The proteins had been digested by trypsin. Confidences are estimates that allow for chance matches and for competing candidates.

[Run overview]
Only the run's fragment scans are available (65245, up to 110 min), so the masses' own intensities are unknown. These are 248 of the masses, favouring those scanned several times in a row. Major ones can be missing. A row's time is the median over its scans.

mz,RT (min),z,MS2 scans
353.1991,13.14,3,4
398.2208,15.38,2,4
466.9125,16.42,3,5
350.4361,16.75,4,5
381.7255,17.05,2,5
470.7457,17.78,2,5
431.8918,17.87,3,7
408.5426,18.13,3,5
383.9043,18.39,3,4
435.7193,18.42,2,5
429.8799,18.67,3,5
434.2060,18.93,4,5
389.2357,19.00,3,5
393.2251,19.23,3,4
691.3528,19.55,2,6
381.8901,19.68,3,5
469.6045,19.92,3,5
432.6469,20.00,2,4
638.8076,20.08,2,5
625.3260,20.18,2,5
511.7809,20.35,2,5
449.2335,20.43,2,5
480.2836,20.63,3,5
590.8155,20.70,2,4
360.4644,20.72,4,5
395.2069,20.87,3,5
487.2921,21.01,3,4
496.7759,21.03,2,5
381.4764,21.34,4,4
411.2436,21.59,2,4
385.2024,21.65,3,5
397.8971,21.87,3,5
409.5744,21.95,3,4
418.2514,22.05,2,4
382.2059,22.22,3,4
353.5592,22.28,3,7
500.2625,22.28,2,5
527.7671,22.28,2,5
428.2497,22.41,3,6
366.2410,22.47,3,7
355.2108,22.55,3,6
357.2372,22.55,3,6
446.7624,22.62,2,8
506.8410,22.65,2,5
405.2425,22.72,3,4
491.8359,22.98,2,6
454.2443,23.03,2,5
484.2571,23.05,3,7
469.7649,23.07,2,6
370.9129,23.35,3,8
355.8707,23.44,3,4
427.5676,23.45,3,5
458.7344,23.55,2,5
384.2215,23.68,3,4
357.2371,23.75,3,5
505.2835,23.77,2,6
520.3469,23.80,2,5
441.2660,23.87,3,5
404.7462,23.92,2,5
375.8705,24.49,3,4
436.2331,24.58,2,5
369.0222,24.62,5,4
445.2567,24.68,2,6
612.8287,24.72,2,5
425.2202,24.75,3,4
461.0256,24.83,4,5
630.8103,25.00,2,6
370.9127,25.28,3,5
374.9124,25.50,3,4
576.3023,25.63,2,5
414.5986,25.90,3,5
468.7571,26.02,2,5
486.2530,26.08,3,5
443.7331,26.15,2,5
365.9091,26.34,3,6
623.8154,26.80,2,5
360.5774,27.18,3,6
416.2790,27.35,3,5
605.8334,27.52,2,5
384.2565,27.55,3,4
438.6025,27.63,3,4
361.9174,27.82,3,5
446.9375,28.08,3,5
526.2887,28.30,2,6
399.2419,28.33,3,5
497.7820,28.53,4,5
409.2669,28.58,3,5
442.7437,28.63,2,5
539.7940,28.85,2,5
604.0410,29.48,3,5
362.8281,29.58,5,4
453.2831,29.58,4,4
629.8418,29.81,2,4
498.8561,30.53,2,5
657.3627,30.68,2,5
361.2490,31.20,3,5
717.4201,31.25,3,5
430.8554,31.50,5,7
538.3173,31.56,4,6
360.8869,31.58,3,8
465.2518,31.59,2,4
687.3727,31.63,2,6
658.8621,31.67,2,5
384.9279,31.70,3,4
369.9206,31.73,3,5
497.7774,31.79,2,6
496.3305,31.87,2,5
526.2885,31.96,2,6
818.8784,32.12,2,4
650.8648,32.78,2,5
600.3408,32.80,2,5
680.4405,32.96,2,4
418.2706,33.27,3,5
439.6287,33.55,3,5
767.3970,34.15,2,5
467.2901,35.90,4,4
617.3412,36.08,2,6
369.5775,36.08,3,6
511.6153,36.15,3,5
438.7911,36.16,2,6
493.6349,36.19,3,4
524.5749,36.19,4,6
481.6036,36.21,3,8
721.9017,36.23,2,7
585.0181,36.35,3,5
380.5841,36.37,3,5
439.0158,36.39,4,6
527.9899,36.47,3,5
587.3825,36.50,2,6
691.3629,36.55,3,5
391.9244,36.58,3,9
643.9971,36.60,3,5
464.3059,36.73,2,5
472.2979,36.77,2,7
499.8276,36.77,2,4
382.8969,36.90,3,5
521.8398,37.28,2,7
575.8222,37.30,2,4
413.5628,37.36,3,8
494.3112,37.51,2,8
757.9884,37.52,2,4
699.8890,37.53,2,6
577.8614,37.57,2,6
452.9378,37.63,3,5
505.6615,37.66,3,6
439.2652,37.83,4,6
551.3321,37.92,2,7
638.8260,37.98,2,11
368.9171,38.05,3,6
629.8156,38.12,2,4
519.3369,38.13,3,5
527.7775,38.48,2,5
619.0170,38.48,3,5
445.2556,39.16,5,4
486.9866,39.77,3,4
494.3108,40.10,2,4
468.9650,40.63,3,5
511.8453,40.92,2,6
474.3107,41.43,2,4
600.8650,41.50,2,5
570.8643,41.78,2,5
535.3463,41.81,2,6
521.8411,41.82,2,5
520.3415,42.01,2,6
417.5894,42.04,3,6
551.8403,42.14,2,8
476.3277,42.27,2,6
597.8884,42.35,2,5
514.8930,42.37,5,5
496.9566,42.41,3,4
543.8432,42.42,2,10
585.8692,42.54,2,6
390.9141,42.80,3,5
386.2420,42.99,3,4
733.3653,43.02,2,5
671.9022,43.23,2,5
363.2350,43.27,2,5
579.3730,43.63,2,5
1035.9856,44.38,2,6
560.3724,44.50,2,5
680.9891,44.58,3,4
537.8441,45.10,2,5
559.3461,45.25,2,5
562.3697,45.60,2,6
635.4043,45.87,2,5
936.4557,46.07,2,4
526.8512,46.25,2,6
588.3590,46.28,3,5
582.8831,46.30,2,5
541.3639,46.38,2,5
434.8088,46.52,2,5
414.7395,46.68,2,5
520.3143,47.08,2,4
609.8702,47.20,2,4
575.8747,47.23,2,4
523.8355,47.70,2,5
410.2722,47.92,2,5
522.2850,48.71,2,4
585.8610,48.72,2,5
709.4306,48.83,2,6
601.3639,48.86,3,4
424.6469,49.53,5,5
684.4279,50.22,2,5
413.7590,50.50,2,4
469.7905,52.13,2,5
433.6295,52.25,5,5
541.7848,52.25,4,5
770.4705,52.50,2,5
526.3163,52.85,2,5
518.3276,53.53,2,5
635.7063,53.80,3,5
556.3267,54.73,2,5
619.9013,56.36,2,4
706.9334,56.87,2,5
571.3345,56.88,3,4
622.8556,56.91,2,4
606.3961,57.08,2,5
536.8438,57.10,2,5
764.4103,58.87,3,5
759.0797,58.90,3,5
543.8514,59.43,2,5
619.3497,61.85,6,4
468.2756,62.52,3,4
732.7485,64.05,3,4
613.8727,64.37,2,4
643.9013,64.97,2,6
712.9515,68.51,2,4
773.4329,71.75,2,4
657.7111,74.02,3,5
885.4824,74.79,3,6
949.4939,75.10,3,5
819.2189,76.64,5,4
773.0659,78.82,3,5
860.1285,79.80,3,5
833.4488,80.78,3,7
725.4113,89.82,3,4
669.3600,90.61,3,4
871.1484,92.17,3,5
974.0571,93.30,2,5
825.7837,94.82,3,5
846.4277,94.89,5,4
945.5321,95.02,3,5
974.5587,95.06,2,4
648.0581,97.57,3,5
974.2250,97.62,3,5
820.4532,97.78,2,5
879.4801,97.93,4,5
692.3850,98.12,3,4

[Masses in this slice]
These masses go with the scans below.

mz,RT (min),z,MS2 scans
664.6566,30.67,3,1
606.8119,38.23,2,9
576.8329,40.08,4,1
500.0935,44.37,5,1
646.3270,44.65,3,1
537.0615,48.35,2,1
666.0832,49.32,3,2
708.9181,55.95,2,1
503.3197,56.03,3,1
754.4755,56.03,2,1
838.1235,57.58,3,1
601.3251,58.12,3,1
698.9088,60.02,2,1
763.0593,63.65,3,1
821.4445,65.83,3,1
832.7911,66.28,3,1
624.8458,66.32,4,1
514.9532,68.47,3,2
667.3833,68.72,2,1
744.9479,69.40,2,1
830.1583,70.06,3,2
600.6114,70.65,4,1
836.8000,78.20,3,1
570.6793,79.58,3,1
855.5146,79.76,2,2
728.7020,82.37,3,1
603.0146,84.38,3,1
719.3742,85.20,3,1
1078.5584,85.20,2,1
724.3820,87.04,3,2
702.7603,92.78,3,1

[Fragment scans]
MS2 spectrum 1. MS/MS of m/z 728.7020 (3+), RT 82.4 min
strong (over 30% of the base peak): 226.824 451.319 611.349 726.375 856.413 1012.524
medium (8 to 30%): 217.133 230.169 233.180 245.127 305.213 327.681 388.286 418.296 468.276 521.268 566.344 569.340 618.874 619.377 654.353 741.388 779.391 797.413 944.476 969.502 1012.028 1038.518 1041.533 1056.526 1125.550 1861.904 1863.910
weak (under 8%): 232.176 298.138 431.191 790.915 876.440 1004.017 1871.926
Peak identities: int. PF-28 at 217.13, int. PF at 245.13, cleaved tag at 305.21, int. PFAD at 431.19, y1 at 451.32, b1 at 468.28, y6^2 at 521.27, y2 at 611.35, b2 at 654.35, y3 at 726.38, b3 at 741.39, y4 at 797.41, b4 at 856.41, y5 at 944.48, b5 at 969.50, b6-18 at 1038.52, y6 at 1041.53, b6 at 1056.53, b7-18 at 1125.55
Call: (tmtpro)-YWSDLSSPFADC(cam)K(tmtpro) (confidence 0.99)

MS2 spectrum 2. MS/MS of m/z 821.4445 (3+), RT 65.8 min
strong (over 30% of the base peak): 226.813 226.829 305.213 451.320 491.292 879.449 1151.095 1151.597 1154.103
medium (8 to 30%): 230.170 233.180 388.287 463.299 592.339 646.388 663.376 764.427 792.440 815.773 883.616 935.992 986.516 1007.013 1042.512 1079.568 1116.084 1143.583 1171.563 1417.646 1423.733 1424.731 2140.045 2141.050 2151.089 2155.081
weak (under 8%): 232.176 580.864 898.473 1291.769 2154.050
Peak identities: cleaved tag at 305.21, y1 at 451.32, a1 at 463.30, b1 at 491.29, y4^2 at 580.86, b2 at 592.34, y5^2 at 646.39, b3 at 663.38, b4 at 764.43, y7^2 at 792.44, p-17^3 at 815.77, b5 at 879.45, y2 at 883.62, y10^2 at 935.99, y11^2 at 986.52, b6 at 1042.51, b7 at 1171.56, y5 at 1291.77
Call: (tmtpro)-WTATDYEMNYK(tmtpro)K(tmtpro) (confidence 0.99)

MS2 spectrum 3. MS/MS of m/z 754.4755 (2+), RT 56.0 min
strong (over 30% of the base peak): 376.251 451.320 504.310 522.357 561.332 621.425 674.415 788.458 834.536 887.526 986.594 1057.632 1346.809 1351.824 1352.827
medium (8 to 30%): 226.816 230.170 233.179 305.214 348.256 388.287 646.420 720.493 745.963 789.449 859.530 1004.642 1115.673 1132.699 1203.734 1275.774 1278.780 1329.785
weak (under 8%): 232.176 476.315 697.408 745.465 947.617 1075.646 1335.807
Peak identities: cleaved tag at 305.21, a1 at 348.26, b1 at 376.25, y1 at 451.32, a2 at 476.32, b2 at 504.31, y2 at 522.36, b3 at 561.33, y3 at 621.43, a4 at 646.42, b4 at 674.42, y4 at 720.49, p-18^2 at 745.47, p-17^2 at 745.96, b5 at 788.46, y5 at 834.54, a6 at 859.53, b6 at 887.53, y6 at 947.62, b7 at 986.59, y7 at 1004.64, b8 at 1057.63, y8-17 at 1115.67, y8 at 1132.70
Call: (tmtpro)-AQGINVVAK(tmtpro) (confidence 0.99)

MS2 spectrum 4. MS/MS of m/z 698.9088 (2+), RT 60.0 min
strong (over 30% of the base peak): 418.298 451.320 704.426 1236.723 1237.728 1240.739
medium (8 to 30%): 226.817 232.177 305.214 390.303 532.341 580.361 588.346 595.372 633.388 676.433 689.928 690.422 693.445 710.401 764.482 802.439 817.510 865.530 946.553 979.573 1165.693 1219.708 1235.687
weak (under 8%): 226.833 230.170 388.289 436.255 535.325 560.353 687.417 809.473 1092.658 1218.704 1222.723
Peak identities: cleaved tag at 305.21, y1 at 451.32, a2 at 560.35, b2 at 588.35, y3 at 595.37, b3 at 687.42, y4 at 710.40, b4 at 802.44, y5 at 809.47
Call: (tmtpro)-PWVDSGK(tmtpro) (confidence 0.65)

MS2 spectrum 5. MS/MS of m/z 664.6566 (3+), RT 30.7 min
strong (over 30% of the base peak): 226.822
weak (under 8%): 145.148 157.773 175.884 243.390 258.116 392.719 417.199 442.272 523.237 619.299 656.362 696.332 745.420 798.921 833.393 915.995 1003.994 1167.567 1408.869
Peak identities: b4^2 at 392.72, y7^2 at 417.20, b1 at 442.27, b3 at 656.36, y6 at 696.33, y7 at 833.39
Call: (tmtpro)-HVDQVM(ox)EHGEYATR (confidence 0.90)

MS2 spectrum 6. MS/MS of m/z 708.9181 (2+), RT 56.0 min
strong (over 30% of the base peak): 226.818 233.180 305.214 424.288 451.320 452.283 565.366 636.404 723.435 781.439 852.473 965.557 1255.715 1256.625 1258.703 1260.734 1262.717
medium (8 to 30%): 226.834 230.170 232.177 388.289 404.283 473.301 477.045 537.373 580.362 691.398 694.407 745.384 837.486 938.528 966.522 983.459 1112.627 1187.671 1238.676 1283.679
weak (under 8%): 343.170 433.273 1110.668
Peak identities: cleaved tag at 305.21, a1 at 424.29, y1 at 451.32, b1 at 452.28, a2 at 537.37, b2 at 565.37, y2 at 580.36, b3 at 636.40, y3 at 694.41, b4 at 723.44, y4 at 781.44, b5 at 837.49, y5 at 852.47, a6 at 938.53, y6 at 965.56, b6 at 966.52
Call: (tmtpro)-FIASNEK(tmtpro) (confidence 0.99)

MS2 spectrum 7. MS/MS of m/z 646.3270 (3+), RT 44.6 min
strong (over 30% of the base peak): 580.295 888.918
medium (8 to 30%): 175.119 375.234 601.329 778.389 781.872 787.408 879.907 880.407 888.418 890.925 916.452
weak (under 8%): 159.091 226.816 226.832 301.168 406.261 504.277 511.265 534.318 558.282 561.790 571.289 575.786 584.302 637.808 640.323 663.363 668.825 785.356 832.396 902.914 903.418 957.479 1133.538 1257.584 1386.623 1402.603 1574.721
Peak identities: imm. W at 159.09, y1 at 175.12, y5^2 at 301.17, y3 at 375.23, b1 at 406.26, y4 at 504.28, b6^2 at 511.27, b2 at 534.32, y9-18^2 at 571.29, b7^2 at 575.79, y9^2 at 580.30, y5-17 at 584.30, y5 at 601.33, y10^2 at 637.81, p-18^3 at 640.32, b3 at 663.36, b8^2 at 668.83, b4 at 778.39, b10^2 at 781.87, y6 at 787.41, b11^2 at 832.40, y7 at 916.45, b7-17 at 1133.54, y10-17 at 1257.58, y11-17 at 1386.62
Call: (tmtpro)-TQEDSREWPETVR (confidence 0.99)

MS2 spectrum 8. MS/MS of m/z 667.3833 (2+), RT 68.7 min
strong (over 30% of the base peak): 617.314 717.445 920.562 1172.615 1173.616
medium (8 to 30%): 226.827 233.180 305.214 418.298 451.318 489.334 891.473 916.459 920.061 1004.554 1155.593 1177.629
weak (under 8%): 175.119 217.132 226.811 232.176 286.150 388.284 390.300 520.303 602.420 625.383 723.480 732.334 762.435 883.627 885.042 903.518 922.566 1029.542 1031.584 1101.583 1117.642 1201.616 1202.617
Peak identities: y1 at 175.12, y2-17 at 286.15, cleaved tag at 305.21, a1 at 390.30, b1 at 418.30, b2 at 489.33, b3 at 602.42, y4 at 617.31, b4 at 717.45, y5 at 732.33, b5 at 903.52, y7 at 916.46, b6 at 1031.58
Call: (tmtpro)-LALDWQQR (confidence 0.99)
Probable second peptide in the scan: (tmtpro)-SQLEEIIK(tmtpro)K(tmtpro), 3+, precursor 667.42. Ions: y1 at 451.32, b2 at 520.30, b4 at 762.44, b5 at 891.47, b6 at 1004.55, b7 at 1117.64

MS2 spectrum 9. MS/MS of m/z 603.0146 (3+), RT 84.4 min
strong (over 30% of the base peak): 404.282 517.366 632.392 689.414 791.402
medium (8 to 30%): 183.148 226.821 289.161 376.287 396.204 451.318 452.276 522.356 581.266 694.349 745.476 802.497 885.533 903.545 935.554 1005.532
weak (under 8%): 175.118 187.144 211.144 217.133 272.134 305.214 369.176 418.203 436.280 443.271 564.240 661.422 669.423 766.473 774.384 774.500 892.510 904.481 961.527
Peak identities: y1 at 175.12, int. LP-28 at 183.15, int. LP at 211.14, y2-17 at 272.13, y2 at 289.16, cleaved tag at 305.21, a1 at 376.29, y6^2 at 396.20, b1 at 404.28, y3 at 418.20, b2 at 517.37, y4-17 at 564.24, y4 at 581.27, b3 at 632.39, a4 at 661.42, b4 at 689.41, y5 at 694.35, a5 at 774.50, y6 at 791.40, b5 at 802.50, b6-18 at 885.53, b6 at 903.55, y7 at 904.48, y8 at 1005.53
Call: (tmtpro)-VLN(deam)GITLPIYENR (confidence 0.99)

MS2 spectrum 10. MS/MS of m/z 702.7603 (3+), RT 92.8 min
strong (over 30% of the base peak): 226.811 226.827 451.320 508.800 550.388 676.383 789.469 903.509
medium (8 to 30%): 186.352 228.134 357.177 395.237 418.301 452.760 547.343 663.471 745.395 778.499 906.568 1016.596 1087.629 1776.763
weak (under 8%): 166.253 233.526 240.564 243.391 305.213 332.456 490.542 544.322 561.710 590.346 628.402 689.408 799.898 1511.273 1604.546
Peak identities: int. IN at 228.13, cleaved tag at 305.21, int. EIN at 357.18, b1 at 418.30, y1 at 451.32, b2 at 547.34, y2 at 550.39, y3 at 663.47, b3 at 676.38, y4 at 778.50, b4 at 789.47, b5 at 903.51, y5 at 906.57, b6 at 1016.60, b7 at 1087.63
Call: (tmtpro)-IEEINLAIQDLVK(tmtpro) (confidence 0.99)

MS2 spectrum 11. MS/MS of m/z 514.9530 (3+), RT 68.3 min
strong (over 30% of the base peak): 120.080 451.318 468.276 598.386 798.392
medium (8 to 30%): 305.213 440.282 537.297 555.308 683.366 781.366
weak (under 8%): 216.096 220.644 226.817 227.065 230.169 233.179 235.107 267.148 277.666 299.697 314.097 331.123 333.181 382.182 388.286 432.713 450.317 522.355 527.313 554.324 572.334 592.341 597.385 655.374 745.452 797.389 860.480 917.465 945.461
Peak identities: imm. F at 120.08, int. SQ at 216.10, y2^2 at 299.70, cleaved tag at 305.21, int. SQD at 331.12, a1 at 440.28, y1 at 451.32, b1 at 468.28, a2 at 527.31, b2-18 at 537.30, b2 at 555.31, y2 at 598.39, a3 at 655.37, b3 at 683.37, y3 at 745.45, b4-17 at 781.37, b4 at 798.39, y4 at 860.48, a5 at 917.47, b5 at 945.46
Call: (tmtpro)-YSQDFFK(tmtpro) (confidence 0.99)

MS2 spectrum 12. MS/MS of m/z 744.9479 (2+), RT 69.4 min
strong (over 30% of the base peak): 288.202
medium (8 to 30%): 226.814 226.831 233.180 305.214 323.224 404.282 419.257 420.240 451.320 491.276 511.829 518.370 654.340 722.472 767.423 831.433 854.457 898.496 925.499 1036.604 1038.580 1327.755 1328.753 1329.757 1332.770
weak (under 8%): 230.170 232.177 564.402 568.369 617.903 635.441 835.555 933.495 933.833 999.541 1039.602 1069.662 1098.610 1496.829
Peak identities: cleaved tag at 305.21, b1 at 420.24, y1 at 451.32, b2 at 491.28, y2 at 564.40, y3 at 635.44, b3 at 654.34, y4 at 722.47, b4 at 767.42, y5 at 835.56, b5 at 854.46, b6 at 925.50, b7 at 1038.58, y7 at 1069.66
Call: (tmtpro)-DAYLSALK(tmtpro) (confidence 0.99)
Probable second peptide in the scan: (tmtpro)-K(tmtpro)VGEIVTPISSIPER, 3+, precursor 745.12. Ions: y8 at 898.50, y9 at 999.54, y10 at 1098.61, y14 at 1496.83

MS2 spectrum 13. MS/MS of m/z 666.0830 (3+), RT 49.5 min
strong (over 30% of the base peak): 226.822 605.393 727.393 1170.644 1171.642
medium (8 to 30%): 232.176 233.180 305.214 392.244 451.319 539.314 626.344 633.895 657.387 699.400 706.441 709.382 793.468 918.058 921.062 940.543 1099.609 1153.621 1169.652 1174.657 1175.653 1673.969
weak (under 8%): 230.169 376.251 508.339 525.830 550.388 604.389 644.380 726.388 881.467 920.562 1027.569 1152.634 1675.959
Peak identities: cleaved tag at 305.21, b1 at 376.25, y1 at 451.32, b5^2 at 525.83, y2 at 550.39
Call: (tmtpro)-AANK(tmtpro)GPAEVVK(tmtpro) (confidence 0.90)

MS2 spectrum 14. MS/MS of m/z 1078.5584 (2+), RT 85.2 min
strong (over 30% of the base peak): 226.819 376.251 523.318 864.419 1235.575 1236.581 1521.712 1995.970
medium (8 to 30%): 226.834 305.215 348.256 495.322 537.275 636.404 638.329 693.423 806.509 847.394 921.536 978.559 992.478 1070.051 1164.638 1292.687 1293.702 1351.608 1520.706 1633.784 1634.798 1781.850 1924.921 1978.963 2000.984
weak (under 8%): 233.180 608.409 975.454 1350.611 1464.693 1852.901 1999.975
Peak identities: cleaved tag at 305.22, a1 at 348.26, b1 at 376.25, a2 at 495.32, b2 at 523.32, y5 at 537.28, a3 at 608.41, b3 at 636.40, y6 at 638.33, b4 at 693.42, b5 at 806.51, y8-17 at 847.39, y8 at 864.42, b6 at 921.54, y9-17 at 975.45, b7 at 978.56, y9 at 992.48, p-17^2 at 1070.05, b8 at 1164.64, y11 at 1235.58, y11+i at 1236.58, b9 at 1292.69, b9+i at 1293.70, y12 at 1350.61, y14 at 1520.71, y15 at 1633.78, y15+i at 1634.80
Call: (tmtpro)-AFIGIDGWQPETGFTGR (confidence 0.99)

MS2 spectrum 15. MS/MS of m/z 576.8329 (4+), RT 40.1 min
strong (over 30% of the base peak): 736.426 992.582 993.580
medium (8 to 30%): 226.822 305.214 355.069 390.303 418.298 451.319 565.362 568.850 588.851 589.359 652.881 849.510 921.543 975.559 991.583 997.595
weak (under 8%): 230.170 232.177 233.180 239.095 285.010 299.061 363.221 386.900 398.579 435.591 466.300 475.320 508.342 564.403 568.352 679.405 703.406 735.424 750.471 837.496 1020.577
Peak identities: cleaved tag at 305.21, b7^3 at 435.59, y1 at 451.32, b3^2 at 466.30, y2 at 564.40, b6^2 at 588.85, b7^2 at 652.88, y4 at 750.47, y5 at 837.50
Call: (tmtpro)-K(tmtpro)GHSSAQYSGEIK(tmtpro) (confidence 0.90)

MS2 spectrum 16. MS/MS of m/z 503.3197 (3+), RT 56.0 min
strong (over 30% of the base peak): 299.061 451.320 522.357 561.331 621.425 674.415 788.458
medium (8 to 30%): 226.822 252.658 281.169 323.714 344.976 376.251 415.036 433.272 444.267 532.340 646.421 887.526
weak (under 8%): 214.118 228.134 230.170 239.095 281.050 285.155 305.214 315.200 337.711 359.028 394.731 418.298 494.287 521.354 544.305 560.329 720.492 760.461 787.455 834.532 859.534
The same neutral mass as scan 3, at another charge and at about the same time. The peaks in common include that scan's b4, b5, b6, y1, y2, y3, y4 and y5.
Peak identities: int. NV at 214.12, int. IN at 228.13, int. GIN at 285.16, cleaved tag at 305.21, b1 at 376.25, y1 at 451.32, y2 at 522.36, b3-17 at 544.31, b3 at 561.33, y3 at 621.43, a4 at 646.42, b4 at 674.42, y4 at 720.49, a5 at 760.46, b5 at 788.46, y5 at 834.53, a6 at 859.53, b6 at 887.53
Call: (tmtpro)-AQGINVVAK(tmtpro) (confidence 0.99)

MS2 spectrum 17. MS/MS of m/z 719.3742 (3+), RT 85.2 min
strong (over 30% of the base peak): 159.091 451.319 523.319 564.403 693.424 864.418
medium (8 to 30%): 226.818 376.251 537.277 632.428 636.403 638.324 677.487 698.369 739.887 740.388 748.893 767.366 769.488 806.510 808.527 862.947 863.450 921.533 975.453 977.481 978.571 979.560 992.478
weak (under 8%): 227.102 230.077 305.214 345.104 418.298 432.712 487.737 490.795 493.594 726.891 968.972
The same neutral mass as scan 14, at another charge and at about the same time. Shared peaks include scan 14's b3, b4, b5, b6, y5, y6, y8 and y9.
Peak identities: imm. W at 159.09, int. PE at 227.10, cleaved tag at 305.21, b1 at 376.25, y8^2 at 432.71, y9-18^2 at 487.74, b2 at 523.32, y5 at 537.28, b3 at 636.40, y6 at 638.32, b4 at 693.42, y7 at 767.37, b5 at 806.51, y8 at 864.42, b6 at 921.53, y9-17 at 975.45, y9 at 992.48
Call: (tmtpro)-AFIGIDGWQPETGFTGR (confidence 0.99)

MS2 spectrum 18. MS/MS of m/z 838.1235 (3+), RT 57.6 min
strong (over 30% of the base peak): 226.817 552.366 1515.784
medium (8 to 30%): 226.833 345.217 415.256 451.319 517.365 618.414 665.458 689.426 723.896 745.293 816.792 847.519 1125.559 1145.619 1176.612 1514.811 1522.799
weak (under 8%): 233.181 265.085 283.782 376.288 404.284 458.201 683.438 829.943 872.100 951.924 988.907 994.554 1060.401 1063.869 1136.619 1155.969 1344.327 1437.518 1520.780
Peak identities: y3^2 at 345.22, a1 at 376.29, b1 at 404.28, y1 at 451.32, b2 at 517.37, y2 at 552.37, b3 at 618.41, y3 at 689.43, p-64^3 at 816.79, b5 at 847.52, b6 at 994.55
Call: (tmtpro)-VLTQTM(ox)VTSADEGGLHTK(tmtpro) (confidence 0.90)

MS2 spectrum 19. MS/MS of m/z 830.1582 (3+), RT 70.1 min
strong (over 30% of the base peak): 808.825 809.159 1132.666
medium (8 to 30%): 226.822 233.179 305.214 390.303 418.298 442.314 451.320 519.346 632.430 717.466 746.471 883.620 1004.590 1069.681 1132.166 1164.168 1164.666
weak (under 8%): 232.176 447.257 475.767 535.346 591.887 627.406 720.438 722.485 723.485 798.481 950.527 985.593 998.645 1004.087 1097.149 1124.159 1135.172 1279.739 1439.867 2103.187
Peak identities: cleaved tag at 305.21, a1 at 390.30, b1 at 418.30, y2^2 at 442.31, y1 at 451.32, b2 at 519.35, y4^2 at 535.35, y5^2 at 591.89, y6^2 at 627.41, b3 at 632.43, y8^2 at 720.44, b4 at 746.47, y10^2 at 798.48, p-64^3 at 808.83, p-64^3+i at 809.16, y2 at 883.62, b6 at 950.53, b7-64 at 985.59, y3 at 998.65, y4 at 1069.68, y8 at 1439.87
Call: (tmtpro)-ITLNM(ox)GVGEAIADK(tmtpro)K(tmtpro) (confidence 0.99)

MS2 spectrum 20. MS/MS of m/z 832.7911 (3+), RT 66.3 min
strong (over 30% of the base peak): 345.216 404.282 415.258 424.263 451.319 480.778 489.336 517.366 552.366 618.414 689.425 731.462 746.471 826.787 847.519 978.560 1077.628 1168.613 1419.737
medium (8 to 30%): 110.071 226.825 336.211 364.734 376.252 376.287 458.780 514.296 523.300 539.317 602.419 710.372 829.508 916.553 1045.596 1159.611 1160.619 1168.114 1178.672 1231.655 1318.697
Against scan 18, the neutral mass is about 16.00 Da lighter. The peaks in common include scan 18's b1, b2, b3, b5, y1, y2, y3 and y3^2. Moved by the same mass: that scan's b6 to 978.56.
Peak identities: imm. H at 110.07, y3-18^2 at 336.21, y3^2 at 345.22, a1 at 376.29, b1 at 404.28, y1 at 451.32, y6^2 at 458.78, y7-18^2 at 514.30, b2 at 517.37, y7^2 at 523.30, y2 at 552.37, b3 at 618.41, y3 at 689.43, y11^2 at 710.37, b4 at 746.47, p-18^3 at 826.79, b5-18 at 829.51, b5 at 847.52, y6 at 916.55, b6 at 978.56, y7 at 1045.60, b7 at 1077.63, y8 at 1160.62, b8 at 1178.67, y9 at 1231.66, y10 at 1318.70, y11 at 1419.74
Call: (tmtpro)-VLTQTMVTSADEGGLHTK(tmtpro) (confidence 0.99)

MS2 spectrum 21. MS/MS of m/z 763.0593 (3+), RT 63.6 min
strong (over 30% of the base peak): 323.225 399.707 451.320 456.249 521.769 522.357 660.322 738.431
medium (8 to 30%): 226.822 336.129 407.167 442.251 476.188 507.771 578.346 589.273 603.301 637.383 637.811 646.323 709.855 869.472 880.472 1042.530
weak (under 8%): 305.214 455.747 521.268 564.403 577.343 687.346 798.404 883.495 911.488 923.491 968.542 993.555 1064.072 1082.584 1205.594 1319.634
Peak identities: cleaved tag at 305.21, b5^2 at 399.71, y1 at 451.32, b6^2 at 456.25, b7^2 at 521.77, y2 at 522.36, b8^2 at 603.30, y3 at 637.38, b9^2 at 660.32, b10^2 at 709.86, y4 at 738.43, b5 at 798.40, y5 at 869.47, a6 at 883.50, b6 at 911.49, y6 at 968.54, b7 at 1042.53, y7 at 1082.58, b8 at 1205.59, b9 at 1319.63
Call: (tmtpro)-Q(-nh3)SHASIMYNVMTDAK(tmtpro) (confidence 0.70)

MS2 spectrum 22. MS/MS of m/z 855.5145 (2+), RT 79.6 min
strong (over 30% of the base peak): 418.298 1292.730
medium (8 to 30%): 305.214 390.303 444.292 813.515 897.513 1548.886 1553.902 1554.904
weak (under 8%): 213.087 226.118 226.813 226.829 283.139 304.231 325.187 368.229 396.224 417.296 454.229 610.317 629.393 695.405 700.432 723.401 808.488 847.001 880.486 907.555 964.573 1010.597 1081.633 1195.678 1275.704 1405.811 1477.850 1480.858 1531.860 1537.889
Peak identities: int. PQ at 226.12, int. PNA at 283.14, cleaved tag at 305.21, int. PQV at 325.19, a1 at 390.30, int. PNAL at 396.22, b1 at 418.30, y4 at 444.29, int. PQVE at 454.23, int. PQVEGV at 610.32, b3 at 629.39, b4 at 700.43, b5 at 813.52, p-17^2 at 847.00, y8-17 at 880.49, y8 at 897.51, y9 at 1010.60, y10 at 1081.63, y11 at 1195.68, y12-17 at 1275.70, y12 at 1292.73, b11-17 at 1405.81
Call: (tmtpro)-IPNALPQVEGVIR (confidence 0.99)

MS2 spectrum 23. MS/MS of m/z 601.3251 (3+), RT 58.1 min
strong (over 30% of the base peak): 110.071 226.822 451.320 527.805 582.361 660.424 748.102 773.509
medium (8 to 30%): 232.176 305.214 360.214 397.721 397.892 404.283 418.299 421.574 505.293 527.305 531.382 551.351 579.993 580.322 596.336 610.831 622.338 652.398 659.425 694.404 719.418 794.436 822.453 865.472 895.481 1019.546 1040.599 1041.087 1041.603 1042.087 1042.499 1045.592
Peak identities: imm. H at 110.07, cleaved tag at 305.21, y3^2 at 360.21, b1 at 404.28, y1 at 451.32, b2 at 551.35, p-64^3 at 579.99, p-64^3+i at 580.32, y2 at 582.36, y3 at 719.42, b4 at 794.44, b5 at 865.47, b7-64 at 1019.55
Call: (tmtpro)-VFQDAM(ox)AHMK(tmtpro) (confidence 0.99)

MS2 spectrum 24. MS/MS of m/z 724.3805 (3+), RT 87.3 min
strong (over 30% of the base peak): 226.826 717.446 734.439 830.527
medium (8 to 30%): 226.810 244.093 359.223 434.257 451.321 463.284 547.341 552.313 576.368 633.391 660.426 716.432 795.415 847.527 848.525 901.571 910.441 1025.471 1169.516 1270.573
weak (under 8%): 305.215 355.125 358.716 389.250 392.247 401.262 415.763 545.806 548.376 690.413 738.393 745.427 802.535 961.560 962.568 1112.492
Peak identities: cleaved tag at 305.22, y3 at 389.25, b1 at 434.26, b2 at 547.34, y4 at 552.31, b3 at 660.43, b4 at 717.45, y5 at 738.39, y6 at 795.42, a5 at 802.54, b5 at 830.53, b6 at 901.57, y7 at 910.44, y8 at 1025.47, y9 at 1112.49, y10 at 1169.52, y11 at 1270.57
Call: (tmtpro)-ELLGLATGSDN(deam)GWYTLR (confidence 0.99)

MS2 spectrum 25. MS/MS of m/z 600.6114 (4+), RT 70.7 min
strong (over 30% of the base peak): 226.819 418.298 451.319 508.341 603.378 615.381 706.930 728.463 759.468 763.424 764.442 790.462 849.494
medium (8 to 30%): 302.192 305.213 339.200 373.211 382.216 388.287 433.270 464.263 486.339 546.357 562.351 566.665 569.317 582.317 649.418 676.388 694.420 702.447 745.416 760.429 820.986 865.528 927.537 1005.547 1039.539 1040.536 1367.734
Peak identities: cleaved tag at 305.21, b1 at 418.30, y7^2 at 433.27, y4 at 486.34, b2 at 546.36, y12^3 at 566.67, b3 at 603.38, y5 at 615.38, y8^2 at 649.42, b4 at 702.45, y9^2 at 706.93, y6 at 728.46, b5 at 759.47, y10^2 at 764.44, y11^2 at 820.99, y12^2 at 849.49, y7 at 865.53, y14^2 at 927.54
Call: (tmtpro)-LQGVGIN(deam)DK(tmtpro)HIEVIVR (confidence 0.99)

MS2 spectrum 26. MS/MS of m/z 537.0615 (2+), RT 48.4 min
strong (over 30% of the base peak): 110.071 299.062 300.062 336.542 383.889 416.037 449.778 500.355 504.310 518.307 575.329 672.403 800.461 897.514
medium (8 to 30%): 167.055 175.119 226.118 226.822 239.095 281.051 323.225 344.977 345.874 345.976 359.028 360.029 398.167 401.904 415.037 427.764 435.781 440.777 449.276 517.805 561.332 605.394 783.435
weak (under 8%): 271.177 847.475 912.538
Peak identities: no assignments
Call: no reliable match

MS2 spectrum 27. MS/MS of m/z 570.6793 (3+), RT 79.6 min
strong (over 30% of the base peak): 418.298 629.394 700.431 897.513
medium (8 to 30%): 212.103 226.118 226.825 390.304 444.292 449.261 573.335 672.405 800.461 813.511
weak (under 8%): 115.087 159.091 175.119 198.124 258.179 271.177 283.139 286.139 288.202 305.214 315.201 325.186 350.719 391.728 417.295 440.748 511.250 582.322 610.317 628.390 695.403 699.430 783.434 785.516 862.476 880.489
Same neutral mass as scan 22, in a different charge state and at about the same time. Shared peaks include that scan's b1, b3, b4, b5, y4 and y8.
Peak identities: y1 at 175.12, int. PQ-28 at 198.12, int. PN at 212.10, int. PQ at 226.12, y2-17 at 271.18, int. PNA at 283.14, int. VEG at 286.14, y2 at 288.20, cleaved tag at 305.21, int. PQV at 325.19, a1 at 390.30, y7-18^2 at 391.73, b1 at 418.30, y8-17^2 at 440.75, y4 at 444.29, y8^2 at 449.26, int. PQVEG at 511.25, y5 at 573.34, int. PQVEGV at 610.32, b3 at 629.39, y6 at 672.41, b4 at 700.43, y7-17 at 783.43, a5 at 785.52, y7 at 800.46, b5 at 813.51, y8-17 at 880.49, y8 at 897.51
Call: (tmtpro)-IPNALPQVEGVIR (confidence 0.99)

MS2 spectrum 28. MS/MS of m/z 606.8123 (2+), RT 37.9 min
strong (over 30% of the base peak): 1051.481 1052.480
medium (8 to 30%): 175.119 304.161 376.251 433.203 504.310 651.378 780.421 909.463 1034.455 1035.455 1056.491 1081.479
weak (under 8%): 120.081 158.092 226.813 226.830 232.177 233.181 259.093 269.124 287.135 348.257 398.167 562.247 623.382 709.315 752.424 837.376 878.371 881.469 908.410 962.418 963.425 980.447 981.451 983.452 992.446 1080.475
Peak identities: imm. F at 120.08, y1-17 at 158.09, y1 at 175.12, y2-17 at 287.14, y2 at 304.16, a1 at 348.26, b1 at 376.25, y3 at 433.20, b2 at 504.31, y4 at 562.25, a3 at 623.38, b3 at 651.38, y5 at 709.32, a4 at 752.42, b4 at 780.42, y6 at 837.38, a5 at 881.47, b5 at 909.46
Call: (tmtpro)-AQFEEER (confidence 0.99)

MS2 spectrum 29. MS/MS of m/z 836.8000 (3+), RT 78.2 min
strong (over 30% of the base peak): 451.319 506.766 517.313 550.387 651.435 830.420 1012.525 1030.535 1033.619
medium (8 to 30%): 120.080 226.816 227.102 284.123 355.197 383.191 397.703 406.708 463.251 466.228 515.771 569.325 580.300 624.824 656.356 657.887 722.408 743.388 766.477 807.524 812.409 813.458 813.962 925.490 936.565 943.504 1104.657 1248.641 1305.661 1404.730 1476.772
Peak identities: imm. F at 120.08, int. PE at 227.10, int. PEG at 284.12, int. PEGV at 383.19, y1 at 451.32, y7^2 at 517.31, y2 at 550.39, b2 at 569.33, y3 at 651.44, b3 at 656.36, y11-17^2 at 657.89, b4 at 743.39, y5 at 807.52, b5-18 at 812.41, b5 at 830.42, b6-18 at 925.49, y6 at 936.57, b6 at 943.50, b7-18 at 1012.53, b7 at 1030.54, y7 at 1033.62, y8 at 1104.66, b9 at 1248.64, b10 at 1305.66, b11 at 1404.73
Call: (tmtpro)-TYSSSLSFAGVAPEGVTVK(tmtpro) (confidence 0.99)

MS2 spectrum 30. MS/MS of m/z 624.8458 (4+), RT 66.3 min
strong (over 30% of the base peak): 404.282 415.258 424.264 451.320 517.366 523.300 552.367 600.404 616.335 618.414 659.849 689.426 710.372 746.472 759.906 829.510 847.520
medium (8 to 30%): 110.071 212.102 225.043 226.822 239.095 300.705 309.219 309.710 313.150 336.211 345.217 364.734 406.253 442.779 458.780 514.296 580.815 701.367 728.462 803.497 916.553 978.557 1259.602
The same neutral mass as scan 20, at another charge and at about the same time. Recurring here: that scan's y1, y2, y3, y3^2, y6, y6^2, y7^2 and y11^2.
Peak identities: imm. H at 110.07, y3-18^2 at 336.21, y3^2 at 345.22, b1 at 404.28, y1 at 451.32, y6^2 at 458.78, y7-18^2 at 514.30, b2 at 517.37, y7^2 at 523.30, y2 at 552.37, y8^2 at 580.82, b3-18 at 600.40, y9^2 at 616.34, b3 at 618.41, y10^2 at 659.85, y3 at 689.43, y11-18^2 at 701.37, y11^2 at 710.37, b4-18 at 728.46, b4 at 746.47, y12^2 at 759.91, b5-18 at 829.51, b5 at 847.52, y6 at 916.55, b6 at 978.56
Call: (tmtpro)-VLTQTMVTSADEGGLHTK(tmtpro) (confidence 0.99)

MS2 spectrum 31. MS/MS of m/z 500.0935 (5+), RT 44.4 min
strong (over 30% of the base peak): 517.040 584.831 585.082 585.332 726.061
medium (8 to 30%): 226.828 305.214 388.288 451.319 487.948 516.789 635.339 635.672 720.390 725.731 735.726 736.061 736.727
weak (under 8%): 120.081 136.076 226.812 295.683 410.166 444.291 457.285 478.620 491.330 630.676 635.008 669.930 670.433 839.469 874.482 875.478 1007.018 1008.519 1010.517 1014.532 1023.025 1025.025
Peak identities: no assignments
Call: unassigned

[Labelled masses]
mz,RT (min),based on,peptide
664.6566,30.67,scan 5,(tmtpro)-HVDQVM(ox)EHGEYATR
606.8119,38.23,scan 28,(tmtpro)-AQFEEER
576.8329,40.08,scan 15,(tmtpro)-K(tmtpro)GHSSAQYSGEIK(tmtpro)
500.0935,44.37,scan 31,unlabelled
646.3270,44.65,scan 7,(tmtpro)-TQEDSREWPETVR
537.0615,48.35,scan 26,unlabelled
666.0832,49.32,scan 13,(tmtpro)-AANK(tmtpro)GPAEVVK(tmtpro)
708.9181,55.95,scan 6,(tmtpro)-FIASNEK(tmtpro)
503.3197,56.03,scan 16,(tmtpro)-AQGINVVAK(tmtpro)
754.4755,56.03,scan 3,(tmtpro)-AQGINVVAK(tmtpro)
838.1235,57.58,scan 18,(tmtpro)-VLTQTM(ox)VTSADEGGLHTK(tmtpro)
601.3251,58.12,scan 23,(tmtpro)-VFQDAM(ox)AHMK(tmtpro)
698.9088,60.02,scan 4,(tmtpro)-PWVDSGK(tmtpro) (uncertain)
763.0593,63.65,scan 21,(tmtpro)-Q(-nh3)SHASIMYNVMTDAK(tmtpro) (uncertain)
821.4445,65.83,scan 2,(tmtpro)-WTATDYEMNYK(tmtpro)K(tmtpro)
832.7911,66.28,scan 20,(tmtpro)-VLTQTMVTSADEGGLHTK(tmtpro)
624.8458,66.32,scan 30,(tmtpro)-VLTQTMVTSADEGGLHTK(tmtpro)
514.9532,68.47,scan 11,(tmtpro)-YSQDFFK(tmtpro)
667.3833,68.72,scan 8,(tmtpro)-LALDWQQR
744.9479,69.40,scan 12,(tmtpro)-DAYLSALK(tmtpro)
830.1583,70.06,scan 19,(tmtpro)-ITLNM(ox)GVGEAIADK(tmtpro)K(tmtpro)
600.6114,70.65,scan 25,(tmtpro)-LQGVGIN(deam)DK(tmtpro)HIEVIVR
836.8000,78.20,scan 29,(tmtpro)-TYSSSLSFAGVAPEGVTVK(tmtpro)
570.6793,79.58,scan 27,(tmtpro)-IPNALPQVEGVIR
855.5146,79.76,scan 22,(tmtpro)-IPNALPQVEGVIR
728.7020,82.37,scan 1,(tmtpro)-YWSDLSSPFADC(cam)K(tmtpro)
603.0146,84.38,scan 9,(tmtpro)-VLN(deam)GITLPIYENR
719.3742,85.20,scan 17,(tmtpro)-AFIGIDGWQPETGFTGR
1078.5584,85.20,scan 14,(tmtpro)-AFIGIDGWQPETGFTGR
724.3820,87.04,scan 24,(tmtpro)-ELLGLATGSDN(deam)GWYTLR
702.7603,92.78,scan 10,(tmtpro)-IEEINLAIQDLVK(tmtpro)